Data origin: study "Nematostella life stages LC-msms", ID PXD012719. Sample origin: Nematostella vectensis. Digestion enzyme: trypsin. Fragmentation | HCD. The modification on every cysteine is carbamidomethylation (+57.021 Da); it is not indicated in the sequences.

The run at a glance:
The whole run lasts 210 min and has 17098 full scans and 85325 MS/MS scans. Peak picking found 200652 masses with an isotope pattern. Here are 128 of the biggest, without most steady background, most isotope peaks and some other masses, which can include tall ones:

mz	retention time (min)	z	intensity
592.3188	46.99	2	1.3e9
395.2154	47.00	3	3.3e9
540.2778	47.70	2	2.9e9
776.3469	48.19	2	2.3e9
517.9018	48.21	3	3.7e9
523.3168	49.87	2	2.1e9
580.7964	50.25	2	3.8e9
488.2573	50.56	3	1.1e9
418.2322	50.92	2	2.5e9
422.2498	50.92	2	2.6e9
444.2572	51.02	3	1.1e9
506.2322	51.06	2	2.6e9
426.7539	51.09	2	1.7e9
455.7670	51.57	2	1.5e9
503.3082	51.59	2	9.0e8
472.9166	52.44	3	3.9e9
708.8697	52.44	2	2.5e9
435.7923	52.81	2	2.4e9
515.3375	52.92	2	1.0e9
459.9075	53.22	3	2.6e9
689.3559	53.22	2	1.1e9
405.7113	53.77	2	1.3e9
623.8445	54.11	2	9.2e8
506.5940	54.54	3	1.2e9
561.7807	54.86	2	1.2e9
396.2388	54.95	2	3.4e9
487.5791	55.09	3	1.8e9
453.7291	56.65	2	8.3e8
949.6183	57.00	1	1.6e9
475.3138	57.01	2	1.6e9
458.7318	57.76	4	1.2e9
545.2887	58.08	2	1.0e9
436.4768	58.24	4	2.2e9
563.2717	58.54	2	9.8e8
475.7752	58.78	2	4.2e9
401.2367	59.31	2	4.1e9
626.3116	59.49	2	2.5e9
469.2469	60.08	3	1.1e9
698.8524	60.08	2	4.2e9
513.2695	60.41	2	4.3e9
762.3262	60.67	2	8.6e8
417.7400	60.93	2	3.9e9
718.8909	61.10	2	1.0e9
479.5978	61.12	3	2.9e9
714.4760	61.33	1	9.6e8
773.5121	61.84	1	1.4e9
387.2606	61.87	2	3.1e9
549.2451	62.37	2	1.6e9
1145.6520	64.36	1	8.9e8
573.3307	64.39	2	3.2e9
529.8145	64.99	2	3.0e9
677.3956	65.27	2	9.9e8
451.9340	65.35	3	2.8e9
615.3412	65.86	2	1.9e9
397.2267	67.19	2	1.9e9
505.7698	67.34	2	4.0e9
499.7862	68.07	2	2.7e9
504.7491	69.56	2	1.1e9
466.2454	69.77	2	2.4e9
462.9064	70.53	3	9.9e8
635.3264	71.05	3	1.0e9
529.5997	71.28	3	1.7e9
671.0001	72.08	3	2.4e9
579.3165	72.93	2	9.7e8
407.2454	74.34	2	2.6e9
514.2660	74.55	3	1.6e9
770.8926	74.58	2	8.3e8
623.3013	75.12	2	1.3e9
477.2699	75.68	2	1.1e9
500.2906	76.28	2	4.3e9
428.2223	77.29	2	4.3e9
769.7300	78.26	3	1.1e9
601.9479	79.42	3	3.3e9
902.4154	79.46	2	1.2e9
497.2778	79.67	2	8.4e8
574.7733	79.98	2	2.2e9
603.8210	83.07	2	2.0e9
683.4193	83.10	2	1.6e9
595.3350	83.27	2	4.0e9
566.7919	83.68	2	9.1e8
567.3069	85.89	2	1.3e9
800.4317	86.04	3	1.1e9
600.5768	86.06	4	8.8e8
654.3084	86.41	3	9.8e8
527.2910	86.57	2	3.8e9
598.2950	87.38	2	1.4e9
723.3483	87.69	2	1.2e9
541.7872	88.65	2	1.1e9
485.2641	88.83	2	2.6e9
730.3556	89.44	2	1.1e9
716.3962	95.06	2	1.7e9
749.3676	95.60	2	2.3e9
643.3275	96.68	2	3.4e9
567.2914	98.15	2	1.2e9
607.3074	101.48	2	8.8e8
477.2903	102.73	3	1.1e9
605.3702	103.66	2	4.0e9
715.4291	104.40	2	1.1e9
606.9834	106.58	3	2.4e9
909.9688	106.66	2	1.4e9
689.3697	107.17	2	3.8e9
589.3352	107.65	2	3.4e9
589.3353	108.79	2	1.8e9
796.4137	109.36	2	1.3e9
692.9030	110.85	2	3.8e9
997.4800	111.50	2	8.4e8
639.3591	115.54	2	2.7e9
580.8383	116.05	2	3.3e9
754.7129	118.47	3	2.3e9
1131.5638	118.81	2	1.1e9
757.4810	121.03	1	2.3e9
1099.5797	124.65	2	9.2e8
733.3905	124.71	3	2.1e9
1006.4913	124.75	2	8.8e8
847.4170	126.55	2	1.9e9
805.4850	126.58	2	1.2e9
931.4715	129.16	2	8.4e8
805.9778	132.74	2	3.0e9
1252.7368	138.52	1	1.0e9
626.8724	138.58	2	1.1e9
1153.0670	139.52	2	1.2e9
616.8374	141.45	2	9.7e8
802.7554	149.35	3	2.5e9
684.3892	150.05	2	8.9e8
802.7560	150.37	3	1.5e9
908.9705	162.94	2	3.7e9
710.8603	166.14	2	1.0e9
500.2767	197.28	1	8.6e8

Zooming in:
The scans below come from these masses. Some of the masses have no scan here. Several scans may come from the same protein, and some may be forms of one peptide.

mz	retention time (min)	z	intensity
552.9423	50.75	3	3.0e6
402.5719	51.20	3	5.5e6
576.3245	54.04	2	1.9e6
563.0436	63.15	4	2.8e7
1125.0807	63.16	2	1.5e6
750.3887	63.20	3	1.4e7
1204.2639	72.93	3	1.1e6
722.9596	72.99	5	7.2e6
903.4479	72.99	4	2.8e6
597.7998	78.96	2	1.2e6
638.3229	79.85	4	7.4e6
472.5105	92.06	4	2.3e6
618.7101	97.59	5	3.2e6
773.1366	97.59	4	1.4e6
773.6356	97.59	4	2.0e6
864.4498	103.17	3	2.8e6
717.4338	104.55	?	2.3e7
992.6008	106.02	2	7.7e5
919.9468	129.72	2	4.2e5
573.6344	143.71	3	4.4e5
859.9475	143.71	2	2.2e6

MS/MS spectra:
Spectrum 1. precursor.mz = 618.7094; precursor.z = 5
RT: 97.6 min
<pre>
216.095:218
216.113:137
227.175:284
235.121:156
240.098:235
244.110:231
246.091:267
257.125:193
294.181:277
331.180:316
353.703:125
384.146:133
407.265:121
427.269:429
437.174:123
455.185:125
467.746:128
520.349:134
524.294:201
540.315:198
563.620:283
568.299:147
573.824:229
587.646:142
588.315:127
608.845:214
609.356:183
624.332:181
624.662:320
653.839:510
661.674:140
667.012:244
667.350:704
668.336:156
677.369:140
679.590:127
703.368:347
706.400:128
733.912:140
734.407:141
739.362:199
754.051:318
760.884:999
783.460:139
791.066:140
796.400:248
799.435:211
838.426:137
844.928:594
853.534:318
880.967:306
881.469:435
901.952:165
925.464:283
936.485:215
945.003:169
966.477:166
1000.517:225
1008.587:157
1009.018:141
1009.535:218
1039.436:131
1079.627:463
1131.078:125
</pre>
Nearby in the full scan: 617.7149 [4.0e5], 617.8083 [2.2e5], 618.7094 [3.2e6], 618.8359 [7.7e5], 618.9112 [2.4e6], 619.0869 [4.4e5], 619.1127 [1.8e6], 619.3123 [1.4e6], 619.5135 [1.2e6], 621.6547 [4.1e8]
Marked peaks:
1079.63: y9
881.47: y14 2+ isotope
427.27: y7 2+
754.05: y18 3+
853.53: y7
880.97: y14 2+
294.18: y2
246.09: b3
1000.52: y16-NH3 2+
936.49: y15-NH3 2+
608.85: y10 2+
799.44: y13 2+
540.32: y9 2+
945.00: y15 2+
587.65: y14 3+
1009.02: y16 2+
677.37: y11 2+
733.91: y12 2+
520.35: y4
407.27: y3
Likeliest peptide: GMGIQQSQGWQQYMIHHPEPHVLLFK (secure)

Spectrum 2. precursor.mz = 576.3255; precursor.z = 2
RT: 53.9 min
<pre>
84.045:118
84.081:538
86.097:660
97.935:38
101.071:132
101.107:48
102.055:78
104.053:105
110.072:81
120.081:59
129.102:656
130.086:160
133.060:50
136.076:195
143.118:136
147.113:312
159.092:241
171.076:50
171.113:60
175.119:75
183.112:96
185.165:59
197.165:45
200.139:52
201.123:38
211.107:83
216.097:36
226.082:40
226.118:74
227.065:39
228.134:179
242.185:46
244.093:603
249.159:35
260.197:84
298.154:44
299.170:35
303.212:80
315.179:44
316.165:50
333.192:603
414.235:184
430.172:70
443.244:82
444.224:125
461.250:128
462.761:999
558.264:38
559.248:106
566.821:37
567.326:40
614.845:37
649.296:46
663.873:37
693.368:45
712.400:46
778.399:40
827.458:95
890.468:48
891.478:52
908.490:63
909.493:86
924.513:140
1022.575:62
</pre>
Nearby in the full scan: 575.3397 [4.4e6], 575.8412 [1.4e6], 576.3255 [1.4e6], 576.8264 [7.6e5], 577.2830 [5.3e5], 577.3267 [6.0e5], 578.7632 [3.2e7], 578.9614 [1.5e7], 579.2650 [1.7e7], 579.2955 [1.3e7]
Marked peaks:
462.76: y8 2+
86.10: immonium L/I
129.10: y1-H2O
84.08: immonium K-NH3
147.11: y1
414.24: y7 2+
228.13: b2
130.09: y1-NH3
924.51: y8
101.07: immonium Q
84.05: immonium E-H2O
827.46: y7
211.11: b2-NH3
102.06: immonium E
200.14: a2
101.11: immonium K
712.40: y6-H2O
Likeliest peptide: LNPPQVVQEK (probable)

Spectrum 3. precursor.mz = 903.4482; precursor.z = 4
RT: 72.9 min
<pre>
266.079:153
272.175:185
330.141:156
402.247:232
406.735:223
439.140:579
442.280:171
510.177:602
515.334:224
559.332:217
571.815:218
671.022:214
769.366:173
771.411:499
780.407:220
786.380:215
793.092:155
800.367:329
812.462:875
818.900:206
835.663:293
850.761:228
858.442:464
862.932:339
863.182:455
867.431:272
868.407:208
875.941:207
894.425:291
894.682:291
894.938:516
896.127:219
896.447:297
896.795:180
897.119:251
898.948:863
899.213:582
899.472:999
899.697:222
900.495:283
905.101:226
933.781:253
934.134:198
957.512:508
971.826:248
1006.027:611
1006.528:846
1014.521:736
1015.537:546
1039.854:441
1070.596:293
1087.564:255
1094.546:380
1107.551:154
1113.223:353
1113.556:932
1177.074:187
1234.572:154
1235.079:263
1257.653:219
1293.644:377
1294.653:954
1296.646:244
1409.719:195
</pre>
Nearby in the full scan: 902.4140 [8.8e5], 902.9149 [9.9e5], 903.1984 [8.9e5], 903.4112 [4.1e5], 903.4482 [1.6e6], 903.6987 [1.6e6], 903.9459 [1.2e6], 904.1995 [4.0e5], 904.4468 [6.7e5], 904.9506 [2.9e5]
Marked peaks:
1113.56: y32 3+ isotope
812.46: y8
898.95: parent-NH3 4+
1006.53: y20 2+ isotope
1014.52: y10
1006.03: y20 2+
957.51: y19 2+
1039.85: y30 3+
1113.22: y32 3+
800.37: b15 2+
1235.08: b24 2+ isotope
971.83: y28 3+
402.25: y4
515.33: y5
406.74: y8 2+
896.13: y26 3+
1257.65: y12
571.82: y11 2+
671.02: y20 3+
868.41: b17-H2O 2+
1409.72: y14-H2O
1177.07: b23 2+
330.14: b4
793.09: y23 3+
1234.57: b24 2+
Likeliest peptide: GSQGYGFNLHGDKTHPGQTISAVDKDSPAEIGGLR via the M+1 peak (probable)

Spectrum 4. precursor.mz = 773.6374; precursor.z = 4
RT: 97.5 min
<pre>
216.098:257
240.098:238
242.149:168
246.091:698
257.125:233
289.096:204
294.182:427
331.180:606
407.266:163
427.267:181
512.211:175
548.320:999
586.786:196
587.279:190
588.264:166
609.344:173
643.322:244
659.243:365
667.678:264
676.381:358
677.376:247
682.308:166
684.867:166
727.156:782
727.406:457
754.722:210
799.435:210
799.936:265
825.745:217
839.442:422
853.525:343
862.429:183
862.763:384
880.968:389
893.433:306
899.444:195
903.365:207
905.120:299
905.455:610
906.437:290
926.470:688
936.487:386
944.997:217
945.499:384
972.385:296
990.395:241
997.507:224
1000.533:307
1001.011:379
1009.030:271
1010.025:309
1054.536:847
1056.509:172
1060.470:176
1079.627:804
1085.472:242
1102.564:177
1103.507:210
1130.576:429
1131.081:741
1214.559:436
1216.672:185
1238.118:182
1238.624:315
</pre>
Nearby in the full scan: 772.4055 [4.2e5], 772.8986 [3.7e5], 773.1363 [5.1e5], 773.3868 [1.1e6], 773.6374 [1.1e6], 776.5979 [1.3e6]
Marked peaks:
1079.63: y9
1131.08: y18 2+ isotope
246.09: b3
1130.58: y18 2+
294.18: y2
880.97: y14 2+
936.49: y15-NH3 2+
945.50: y15 2+ isotope
853.53: y7
1238.62: y20 2+ isotope
1009.03: y16 2+
799.94: y13 2+ isotope
677.38: y11 2+
825.75: y20 3+
945.00: y15 2+
799.44: y13 2+
1216.67: y10
1238.12: y20 2+
427.27: y7 2+
407.27: y3
Likeliest peptide: GMGIQQSQGWQQYMIHHPEPHVLLFK via the M+2 peak (probable)

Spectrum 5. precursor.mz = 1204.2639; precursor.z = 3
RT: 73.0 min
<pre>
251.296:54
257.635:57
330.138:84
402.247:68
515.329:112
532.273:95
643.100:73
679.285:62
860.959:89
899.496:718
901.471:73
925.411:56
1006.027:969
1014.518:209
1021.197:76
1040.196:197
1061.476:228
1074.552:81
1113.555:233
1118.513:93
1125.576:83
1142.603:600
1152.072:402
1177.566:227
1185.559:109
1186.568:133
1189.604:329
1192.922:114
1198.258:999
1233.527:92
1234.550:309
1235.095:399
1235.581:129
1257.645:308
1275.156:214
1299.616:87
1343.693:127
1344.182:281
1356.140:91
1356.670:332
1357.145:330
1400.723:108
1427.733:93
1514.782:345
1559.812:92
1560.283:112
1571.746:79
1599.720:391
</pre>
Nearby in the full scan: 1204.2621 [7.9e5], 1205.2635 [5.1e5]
Marked peaks:
1198.26: parent-NH3 3+
1006.03: y20 2+
899.50: y9
1142.60: y11
1599.72: b15
1514.78: y15
1257.65: y12
1061.48: b10
1275.16: y25 2+
1014.52: y10
1343.69: y26 2+
515.33: y5
1427.73: y14
1118.51: b11
1233.53: b12
1356.14: b26 2+
330.14: b4
1125.58: y11-NH3
1074.55: y21 2+
402.25: y4
679.29: b7-H2O
Likeliest peptide: GSQGYGFNLHGDKTHPGQTISAVDKDSPAEIGGLR via the M+1 peak (probable)

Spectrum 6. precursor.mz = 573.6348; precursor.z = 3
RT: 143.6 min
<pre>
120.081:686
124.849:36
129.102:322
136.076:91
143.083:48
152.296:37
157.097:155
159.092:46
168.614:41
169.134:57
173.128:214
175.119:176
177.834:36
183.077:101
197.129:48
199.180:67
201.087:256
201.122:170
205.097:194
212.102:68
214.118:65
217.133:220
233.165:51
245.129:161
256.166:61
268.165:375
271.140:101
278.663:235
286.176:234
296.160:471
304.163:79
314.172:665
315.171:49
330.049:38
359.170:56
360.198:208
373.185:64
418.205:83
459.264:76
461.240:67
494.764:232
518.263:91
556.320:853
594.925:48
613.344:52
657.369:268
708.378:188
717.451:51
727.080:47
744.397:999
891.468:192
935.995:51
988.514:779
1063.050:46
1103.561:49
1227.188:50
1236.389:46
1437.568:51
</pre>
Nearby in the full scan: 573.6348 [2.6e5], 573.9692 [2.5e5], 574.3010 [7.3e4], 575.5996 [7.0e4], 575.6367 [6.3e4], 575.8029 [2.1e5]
Marked peaks:
744.40: y7
556.32: y5
988.51: y9
120.08: immonium F
314.17: b3
296.16: b3-H2O
129.10: internal GV-CO
657.37: y6
201.09: b2
278.66: y5 2+
286.18: a3
494.76: y9 2+
217.13: internal PF-CO
173.13: internal SL-CO
360.20: y3
205.10: internal FG
891.47: y8
175.12: y1
201.12: internal SL
245.13: internal PF
157.10: internal GV
271.14: internal GVN
183.08: b2-H2O
518.26: b5
418.21: internal FGVN
304.16: internal FGV
459.26: y4
212.10: internal NP
461.24: b4
214.12: internal VN
169.13: internal PV-CO
359.17: internal NPF
197.13: internal PV
Likeliest peptide: [+42.0106]-ASLFGVNPFSTPVGQR (secure)

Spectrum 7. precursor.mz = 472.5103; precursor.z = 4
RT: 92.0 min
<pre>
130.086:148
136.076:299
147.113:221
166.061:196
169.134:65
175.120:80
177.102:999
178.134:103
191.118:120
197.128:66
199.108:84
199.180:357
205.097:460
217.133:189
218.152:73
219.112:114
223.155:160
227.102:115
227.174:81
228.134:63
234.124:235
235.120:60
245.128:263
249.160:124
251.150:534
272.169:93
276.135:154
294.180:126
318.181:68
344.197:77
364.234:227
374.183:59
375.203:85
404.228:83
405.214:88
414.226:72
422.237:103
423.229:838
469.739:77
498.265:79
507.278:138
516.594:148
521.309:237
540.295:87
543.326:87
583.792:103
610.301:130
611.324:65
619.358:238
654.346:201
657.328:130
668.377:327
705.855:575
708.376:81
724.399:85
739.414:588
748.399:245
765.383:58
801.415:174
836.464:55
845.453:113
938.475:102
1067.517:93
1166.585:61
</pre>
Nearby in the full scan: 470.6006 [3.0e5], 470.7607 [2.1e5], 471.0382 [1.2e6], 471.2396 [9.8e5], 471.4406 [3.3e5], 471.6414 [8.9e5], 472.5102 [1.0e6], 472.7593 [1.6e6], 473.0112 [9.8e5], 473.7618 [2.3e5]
Marked peaks:
705.86: y12 2+
199.18: a2
364.23: internal ILH
147.11: y1
654.35: y6
801.42: y7
516.59: y13 3+
130.09: y1-NH3
507.28: y5
610.30: internal PFVEH
657.33: y11 2+
583.79: y10 2+
938.48: y8
1067.52: y9
227.17: b2
344.20: internal PFV
469.74: y8 2+
218.15: y2
1166.59: y10
765.38: y13-H2O 2+
Likeliest peptide: IILHPFVEHFFSTTAK (secure)

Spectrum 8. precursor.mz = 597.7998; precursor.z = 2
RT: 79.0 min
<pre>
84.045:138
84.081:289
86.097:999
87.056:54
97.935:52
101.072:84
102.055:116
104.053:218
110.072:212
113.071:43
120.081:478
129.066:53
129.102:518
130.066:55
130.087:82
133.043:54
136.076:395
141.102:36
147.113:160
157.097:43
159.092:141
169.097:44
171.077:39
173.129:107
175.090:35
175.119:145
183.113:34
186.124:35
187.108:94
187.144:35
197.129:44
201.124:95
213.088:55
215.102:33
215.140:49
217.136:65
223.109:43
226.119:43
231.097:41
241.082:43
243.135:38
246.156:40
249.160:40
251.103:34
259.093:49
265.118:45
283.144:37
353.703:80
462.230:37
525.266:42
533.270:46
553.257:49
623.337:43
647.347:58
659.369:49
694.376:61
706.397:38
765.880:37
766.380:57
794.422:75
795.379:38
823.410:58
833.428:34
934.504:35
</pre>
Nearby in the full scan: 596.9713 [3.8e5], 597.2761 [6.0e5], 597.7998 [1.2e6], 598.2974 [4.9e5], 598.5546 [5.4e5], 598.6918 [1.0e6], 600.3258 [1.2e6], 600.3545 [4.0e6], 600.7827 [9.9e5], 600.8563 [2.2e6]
Marked peaks:
86.10: immonium L/I
129.10: y1-H2O
120.08: immonium F
84.08: immonium K-NH3
147.11: y1
84.05: immonium E-H2O
102.06: a1
130.09: y1-NH3
694.38: y6
823.41: y7
259.09: b2
533.27: y9 2+
623.34: y5
241.08: b2-H2O
231.10: a2
Likeliest peptide: EEIEAFSIEK (favoured)

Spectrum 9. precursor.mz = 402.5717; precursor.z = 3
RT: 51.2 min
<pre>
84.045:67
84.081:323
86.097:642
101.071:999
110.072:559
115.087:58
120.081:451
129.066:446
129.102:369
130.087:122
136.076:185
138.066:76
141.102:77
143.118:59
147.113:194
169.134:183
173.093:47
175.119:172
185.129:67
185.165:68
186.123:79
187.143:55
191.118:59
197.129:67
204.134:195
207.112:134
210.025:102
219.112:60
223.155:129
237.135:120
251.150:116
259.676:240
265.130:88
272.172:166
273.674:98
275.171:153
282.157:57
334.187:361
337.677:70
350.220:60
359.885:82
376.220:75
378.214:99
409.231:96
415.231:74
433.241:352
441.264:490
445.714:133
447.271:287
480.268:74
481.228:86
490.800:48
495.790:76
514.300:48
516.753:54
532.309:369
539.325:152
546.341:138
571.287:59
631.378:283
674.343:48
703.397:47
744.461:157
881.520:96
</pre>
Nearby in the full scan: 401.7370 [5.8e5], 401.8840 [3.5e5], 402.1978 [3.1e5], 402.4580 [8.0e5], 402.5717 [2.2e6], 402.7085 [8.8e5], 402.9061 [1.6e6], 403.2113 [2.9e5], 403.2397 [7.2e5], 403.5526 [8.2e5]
Marked peaks:
101.07: a2
86.10: immonium L/I
110.07: immonium H
441.26: y9 2+
129.07: b2
532.31: y6
129.10: y1-H2O
334.19: internal PVH
433.24: y5
84.08: immonium K-NH3
447.27: internal PVHI
631.38: y7
204.13: y2
147.11: y1
169.13: internal PV-CO
744.46: y8
275.17: y3
539.33: y11 2+
546.34: internal PVHIV
223.16: internal HI-CO
130.09: y1-NH3
237.14: internal VH
251.15: internal HI
881.52: y9
359.89: y11 3+
186.12: y2-H2O
376.22: y4
415.23: y5-H2O
197.13: internal PV
350.22: internal VHI
514.30: y6-H2O
490.80: y10 2+
173.09: internal TA
Likeliest peptide: GAPVHIVVGTAGK (favoured)

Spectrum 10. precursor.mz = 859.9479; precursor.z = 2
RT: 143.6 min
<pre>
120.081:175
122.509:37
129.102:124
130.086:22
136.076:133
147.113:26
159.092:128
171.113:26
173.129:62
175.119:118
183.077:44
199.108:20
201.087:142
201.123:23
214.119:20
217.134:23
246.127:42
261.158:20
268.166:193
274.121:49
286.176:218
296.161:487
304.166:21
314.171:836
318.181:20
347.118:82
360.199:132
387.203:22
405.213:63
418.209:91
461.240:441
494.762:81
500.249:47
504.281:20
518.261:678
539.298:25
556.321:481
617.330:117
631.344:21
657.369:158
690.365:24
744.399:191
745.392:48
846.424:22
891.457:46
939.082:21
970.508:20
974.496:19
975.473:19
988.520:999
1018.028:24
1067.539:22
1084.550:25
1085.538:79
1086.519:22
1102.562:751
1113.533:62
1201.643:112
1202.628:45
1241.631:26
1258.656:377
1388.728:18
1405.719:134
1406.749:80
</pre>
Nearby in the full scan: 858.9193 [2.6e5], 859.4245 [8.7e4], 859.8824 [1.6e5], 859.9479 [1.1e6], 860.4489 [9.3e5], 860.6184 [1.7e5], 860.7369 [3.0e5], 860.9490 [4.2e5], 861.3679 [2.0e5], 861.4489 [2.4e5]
The same neutral mass as scan 6, in a different charge state and at about the same time. Recurring here: scan 6's b5, y1, y3, y5, y6, y7, y9 and y9 2+.
Marked peaks:
988.52: y9
314.17: b3
1102.56: y10
518.26: b5
296.16: b3-H2O
556.32: y5
461.24: b4
1258.66: y12
286.18: a3
744.40: y7
120.08: immonium F
657.37: y6
201.09: b2
1405.72: y13
360.20: y3
175.12: y1
617.33: b6
1201.64: y11
418.21: internal FGVN
494.76: y9 2+
1085.54: y10-NH3
405.21: internal SLFG
173.13: internal SL-CO
500.25: b5-H2O
183.08: b2-H2O
171.11: internal TP-CO
1241.63: y12-NH3
539.30: y5-NH3
1084.55: y10-H2O
201.12: internal SL
304.17: internal FGV
261.16: internal LF
199.11: internal TP
970.51: y9-H2O
318.18: internal LFG
214.12: internal VN
Likeliest peptide: [+42.0106]-ASLFGVNPFSTPVGQR (secure)

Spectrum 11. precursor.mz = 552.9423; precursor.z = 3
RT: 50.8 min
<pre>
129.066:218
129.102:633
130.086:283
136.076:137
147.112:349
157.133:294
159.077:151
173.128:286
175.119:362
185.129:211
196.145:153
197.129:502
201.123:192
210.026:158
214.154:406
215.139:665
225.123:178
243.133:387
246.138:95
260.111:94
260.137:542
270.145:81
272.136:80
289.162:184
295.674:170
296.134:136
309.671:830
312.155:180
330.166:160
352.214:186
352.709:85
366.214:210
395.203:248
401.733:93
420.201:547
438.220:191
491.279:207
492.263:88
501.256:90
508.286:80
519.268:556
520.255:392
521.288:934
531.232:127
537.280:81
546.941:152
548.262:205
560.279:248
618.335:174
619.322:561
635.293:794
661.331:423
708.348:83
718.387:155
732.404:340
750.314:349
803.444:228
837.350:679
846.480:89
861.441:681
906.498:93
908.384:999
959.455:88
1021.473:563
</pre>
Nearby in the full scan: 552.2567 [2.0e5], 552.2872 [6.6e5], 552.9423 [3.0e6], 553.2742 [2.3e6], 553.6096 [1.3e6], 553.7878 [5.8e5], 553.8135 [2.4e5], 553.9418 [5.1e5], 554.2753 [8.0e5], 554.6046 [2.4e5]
Marked peaks:
908.38: y8
309.67: b6-H2O 2+
635.29: y5
837.35: y7
1021.47: y9
619.32: b12 2+
519.27: b5-H2O
420.20: y3
260.14: b5-H2O 2+
214.15: a2
520.26: b5-NH3
175.12: y1
750.31: y6
732.40: b7-NH3
157.13: internal IA-CO
395.20: internal ASHV
803.44: b8-NH3
185.13: internal IA
366.21: b7-H2O 2+
548.26: y4
289.16: y2
225.12: b2-NH3
618.34: b6-H2O
546.94: parent-H2O 3+
159.08: internal AS
296.13: internal ASH
531.23: y4-NH3
401.73: b8-H2O 2+
708.35: y13 2+
537.28: b5
272.14: y2-NH3
Likeliest peptide: QIASHVIASDSQMNR (secure)

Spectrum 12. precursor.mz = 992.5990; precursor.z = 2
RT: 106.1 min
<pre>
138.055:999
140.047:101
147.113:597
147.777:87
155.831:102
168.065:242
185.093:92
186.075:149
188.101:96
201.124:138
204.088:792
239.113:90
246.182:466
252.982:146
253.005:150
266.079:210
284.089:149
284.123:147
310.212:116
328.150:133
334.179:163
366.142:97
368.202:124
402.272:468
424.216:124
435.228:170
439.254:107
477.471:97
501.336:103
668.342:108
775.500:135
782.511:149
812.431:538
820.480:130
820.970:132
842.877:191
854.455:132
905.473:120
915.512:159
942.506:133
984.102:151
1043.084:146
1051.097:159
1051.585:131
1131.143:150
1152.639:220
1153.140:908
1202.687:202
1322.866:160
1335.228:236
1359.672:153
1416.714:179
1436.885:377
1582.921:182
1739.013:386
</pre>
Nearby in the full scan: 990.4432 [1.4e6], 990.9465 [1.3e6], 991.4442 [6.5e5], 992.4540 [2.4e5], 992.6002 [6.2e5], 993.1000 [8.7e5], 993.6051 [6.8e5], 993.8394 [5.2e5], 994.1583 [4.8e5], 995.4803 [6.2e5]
Marked peaks:
147.11: y1
402.27: y4
246.18: y2
1739.01: b17
1436.89: y14
1202.69: b11
1582.92: b15
435.23: b4
334.18: b3
1322.87: y13
984.10: parent-NH3 2+
782.51: y8
775.50: y15 2+
820.48: b16 2+
501.34: y5
Likeliest peptide: IGYTLNGITLRPALVGVVK (secure)

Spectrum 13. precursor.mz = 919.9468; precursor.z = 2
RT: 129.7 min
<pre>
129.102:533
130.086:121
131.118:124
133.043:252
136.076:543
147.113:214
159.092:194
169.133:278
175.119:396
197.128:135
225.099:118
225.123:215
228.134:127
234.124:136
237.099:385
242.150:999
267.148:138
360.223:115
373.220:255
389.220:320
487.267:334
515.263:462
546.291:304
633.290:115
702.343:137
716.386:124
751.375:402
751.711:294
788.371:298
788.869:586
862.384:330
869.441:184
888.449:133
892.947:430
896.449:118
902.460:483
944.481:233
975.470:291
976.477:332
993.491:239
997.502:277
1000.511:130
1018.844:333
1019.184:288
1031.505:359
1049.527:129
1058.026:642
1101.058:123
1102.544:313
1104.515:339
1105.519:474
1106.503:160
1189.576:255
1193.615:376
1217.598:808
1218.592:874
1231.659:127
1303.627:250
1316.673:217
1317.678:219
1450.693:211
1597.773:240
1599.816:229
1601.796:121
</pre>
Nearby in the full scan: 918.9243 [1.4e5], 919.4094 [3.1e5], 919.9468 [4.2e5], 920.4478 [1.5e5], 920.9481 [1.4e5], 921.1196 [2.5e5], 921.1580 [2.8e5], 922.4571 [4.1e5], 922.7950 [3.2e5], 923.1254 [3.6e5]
Marked peaks: no assignments
Likeliest peptide: unassigned

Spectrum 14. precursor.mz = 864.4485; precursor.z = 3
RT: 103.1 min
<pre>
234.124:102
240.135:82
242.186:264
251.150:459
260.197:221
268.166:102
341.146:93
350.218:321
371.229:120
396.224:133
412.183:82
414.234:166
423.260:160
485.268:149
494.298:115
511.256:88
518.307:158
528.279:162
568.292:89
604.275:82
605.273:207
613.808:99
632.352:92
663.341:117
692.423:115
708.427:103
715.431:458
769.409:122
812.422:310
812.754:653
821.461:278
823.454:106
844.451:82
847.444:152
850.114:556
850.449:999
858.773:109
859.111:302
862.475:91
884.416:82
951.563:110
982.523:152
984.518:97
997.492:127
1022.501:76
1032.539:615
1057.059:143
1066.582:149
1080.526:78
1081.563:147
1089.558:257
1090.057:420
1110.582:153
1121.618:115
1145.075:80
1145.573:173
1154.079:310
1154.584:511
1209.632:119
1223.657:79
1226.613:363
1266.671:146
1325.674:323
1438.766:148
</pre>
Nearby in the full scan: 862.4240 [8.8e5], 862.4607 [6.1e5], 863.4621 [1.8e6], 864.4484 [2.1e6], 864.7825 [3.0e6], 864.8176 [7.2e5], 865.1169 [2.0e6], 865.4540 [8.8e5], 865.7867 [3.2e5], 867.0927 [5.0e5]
Marked peaks:
812.75: y21 3+ isotope
1032.54: y18 2+
1154.58: y20 2+ isotope
1090.06: y19 2+ isotope
1226.61: y10
1325.67: y11
812.42: y21 3+
1154.08: y20 2+
859.11: parent-NH3 3+ isotope
242.19: y2-H2O
1089.56: y19 2+
260.20: y2
1145.57: y20-NH3 2+
414.23: b3
528.28: b4
423.26: y3
1066.58: y9
1438.77: y12
1266.67: b11
396.22: b3-H2O
663.34: y11 2+
494.30: y4
951.56: y8
858.77: parent-NH3 3+
823.45: y7
708.43: y6
268.17: b2-NH3
613.81: y10 2+
341.15: internal ENP
862.48: y15 2+
568.29: b10-H2O 2+
511.26: b4-NH3
412.18: internal PNEA
1145.08: y20-H2O 2+
1022.50: b9-H2O
Likeliest peptide: [+43.0058]-IKENPNEATLLVCDKDTLAYLK (probable)

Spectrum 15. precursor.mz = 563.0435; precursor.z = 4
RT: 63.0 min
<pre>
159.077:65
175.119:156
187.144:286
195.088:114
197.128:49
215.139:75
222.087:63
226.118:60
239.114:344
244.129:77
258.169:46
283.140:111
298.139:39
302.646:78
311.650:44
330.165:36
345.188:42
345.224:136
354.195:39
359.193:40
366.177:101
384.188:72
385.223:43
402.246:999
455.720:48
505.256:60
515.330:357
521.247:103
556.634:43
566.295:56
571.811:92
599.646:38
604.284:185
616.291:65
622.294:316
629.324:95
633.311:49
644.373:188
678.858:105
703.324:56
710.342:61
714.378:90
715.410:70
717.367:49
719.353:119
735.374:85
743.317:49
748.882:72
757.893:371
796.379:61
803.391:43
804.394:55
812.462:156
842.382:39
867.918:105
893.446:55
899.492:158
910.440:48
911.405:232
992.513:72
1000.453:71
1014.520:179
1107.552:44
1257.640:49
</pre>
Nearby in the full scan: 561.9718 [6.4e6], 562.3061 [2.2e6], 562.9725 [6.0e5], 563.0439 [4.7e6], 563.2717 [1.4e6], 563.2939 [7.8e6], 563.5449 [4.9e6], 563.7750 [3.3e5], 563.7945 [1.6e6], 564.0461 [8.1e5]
Marked peaks:
402.25: y4
757.89: y15 2+
515.33: y5
239.11: b2
622.29: b6
187.14: internal TI-CO
644.37: y6
604.28: b6-H2O
1014.52: y10
899.49: y9
175.12: y1
812.46: y8
345.22: y3
719.35: b14 2+
283.14: internal PGQ
678.86: y13 2+
867.92: b17 2+
521.25: b5
629.32: y12 2+
571.81: y11 2+
714.38: y14 2+
735.37: b7
302.65: b6-H2O 2+
244.13: internal DK
215.14: internal TI
384.19: internal PGQT
748.88: y15-H2O 2+
992.51: b10
715.41: y7
159.08: internal SA
710.34: b14-H2O 2+
804.39: b8-H2O
893.45: b9
197.13: internal TI-H2O
1257.64: y12
717.37: b7-H2O
258.17: y5 2+
1107.55: b11
311.65: b6 2+
385.22: y4-NH3
803.39: b16 2+
298.14: internal PAE
Likeliest peptide: THPGQTISAVDKDSPAEIGGLR (secure)

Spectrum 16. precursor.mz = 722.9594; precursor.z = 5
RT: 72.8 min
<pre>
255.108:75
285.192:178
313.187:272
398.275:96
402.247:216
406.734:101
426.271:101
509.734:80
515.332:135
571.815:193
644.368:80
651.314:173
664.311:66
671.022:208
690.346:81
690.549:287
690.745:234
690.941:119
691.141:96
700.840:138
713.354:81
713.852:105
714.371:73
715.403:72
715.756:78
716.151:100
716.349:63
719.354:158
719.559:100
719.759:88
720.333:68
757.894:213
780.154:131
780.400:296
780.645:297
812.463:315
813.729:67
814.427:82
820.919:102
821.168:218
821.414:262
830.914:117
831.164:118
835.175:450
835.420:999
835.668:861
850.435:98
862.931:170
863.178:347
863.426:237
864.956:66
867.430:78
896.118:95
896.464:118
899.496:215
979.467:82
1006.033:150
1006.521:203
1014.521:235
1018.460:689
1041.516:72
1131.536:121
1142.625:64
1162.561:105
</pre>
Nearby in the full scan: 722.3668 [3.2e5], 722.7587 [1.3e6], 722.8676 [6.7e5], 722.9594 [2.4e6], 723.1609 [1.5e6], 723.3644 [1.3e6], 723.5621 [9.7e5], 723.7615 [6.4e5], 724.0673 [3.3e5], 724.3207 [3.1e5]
Marked peaks:
812.46: y8
1014.52: y10
402.25: y4
899.50: y9
757.89: y15 2+
671.02: y20 3+
571.82: y11 2+
719.35: parent-NH3 5+
1006.03: y20 2+
515.33: y5
406.73: y8 2+
719.56: parent-NH3 5+ isotope
850.44: y25 3+
896.12: y26 3+
719.76: parent-NH3 5+ 2nd isotope
814.43: y16 2+
644.37: y6
255.11: b3-H2O
714.37: y14 2+
715.40: y7
864.96: y17 2+
1142.63: y11
Likeliest peptide: GSQGYGFNLHGDKTHPGQTISAVDKDSPAEIGGLR via the M+1 peak (favoured); alternatively GSQGYGFN[+0.9840]LHGDKTHPGQTISAVDKDSPAEIGGLR (outside chance)

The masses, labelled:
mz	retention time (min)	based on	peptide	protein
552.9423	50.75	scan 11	QIASHVIASDSQMNR	legumain (A7STU6)
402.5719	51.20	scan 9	GAPVHIVVGTAGK (uncertain)	-
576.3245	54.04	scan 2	LNPPQVVQEK	TOM1-like protein 2 (A7S0W4)
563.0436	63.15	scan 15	THPGQTISAVDKDSPAEIGGLR	PDZ domain-containing protein (A7S1S4)
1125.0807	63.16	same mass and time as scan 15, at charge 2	THPGQTISAVDKDSPAEIGGLR	PDZ domain-containing protein (A7S1S4)
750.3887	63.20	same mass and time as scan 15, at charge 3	THPGQTISAVDKDSPAEIGGLR	PDZ domain-containing protein (A7S1S4)
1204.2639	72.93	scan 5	GSQGYGFNLHGDKTHPGQTISAVDKDSPAEIGGLR via the M+1 peak	PDZ domain-containing protein (A7S1S4)
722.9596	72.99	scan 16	GSQGYGFNLHGDKTHPGQTISAVDKDSPAEIGGLR via the M+1 peak (uncertain)	PDZ domain-containing protein (A7S1S4)
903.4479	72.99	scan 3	GSQGYGFNLHGDKTHPGQTISAVDKDSPAEIGGLR via the M+1 peak	PDZ domain-containing protein (A7S1S4)
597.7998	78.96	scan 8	EEIEAFSIEK (uncertain)	JmjC domain-containing protein (A7RJB5), if the peptide is right
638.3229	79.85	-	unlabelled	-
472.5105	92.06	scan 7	IILHPFVEHFFSTTAK	JmjC domain-containing protein (A7RJB5)
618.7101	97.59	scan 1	GMGIQQSQGWQQYMIHHPEPHVLLFK	Cyclin-dependent kinases regulatory subunit (A7RSA5)
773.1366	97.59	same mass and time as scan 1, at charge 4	GMGIQQSQGWQQYMIHHPEPHVLLFK	Cyclin-dependent kinases regulatory subunit (A7RSA5)
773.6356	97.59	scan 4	GMGIQQSQGWQQYMIHHPEPHVLLFK via the M+2 peak	Cyclin-dependent kinases regulatory subunit (A7RSA5)
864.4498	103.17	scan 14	[+43.0058]-IKENPNEATLLVCDKDTLAYLK	PDZ domain-containing protein (A7S1S4)
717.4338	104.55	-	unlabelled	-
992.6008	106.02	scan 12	IGYTLNGITLRPALVGVVK	GrpE protein homolog (A7RMW1)
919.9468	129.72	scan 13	unlabelled	-
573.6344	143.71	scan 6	[+42.0106]-ASLFGVNPFSTPVGQR	TOM1-like protein 2 (A7S0W4)
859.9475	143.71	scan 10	[+42.0106]-ASLFGVNPFSTPVGQR	TOM1-like protein 2 (A7S0W4)

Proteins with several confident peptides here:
- Scans 2, 6 and 10: 2 peptides of TOM1-like protein 2 (NEMVEDRAFT_v1g100273, A7S0W4). These scans cover residues 2-17 and 107-116 of its 319 residues.
- Scans 3, 5, 14, 15 and 16: 3 peptides of PDZ domain-containing protein (NEMVEDRAFT_v1g29735, A7S1S4). These scans cover residues 4-38 and 63-84 of its 85 residues.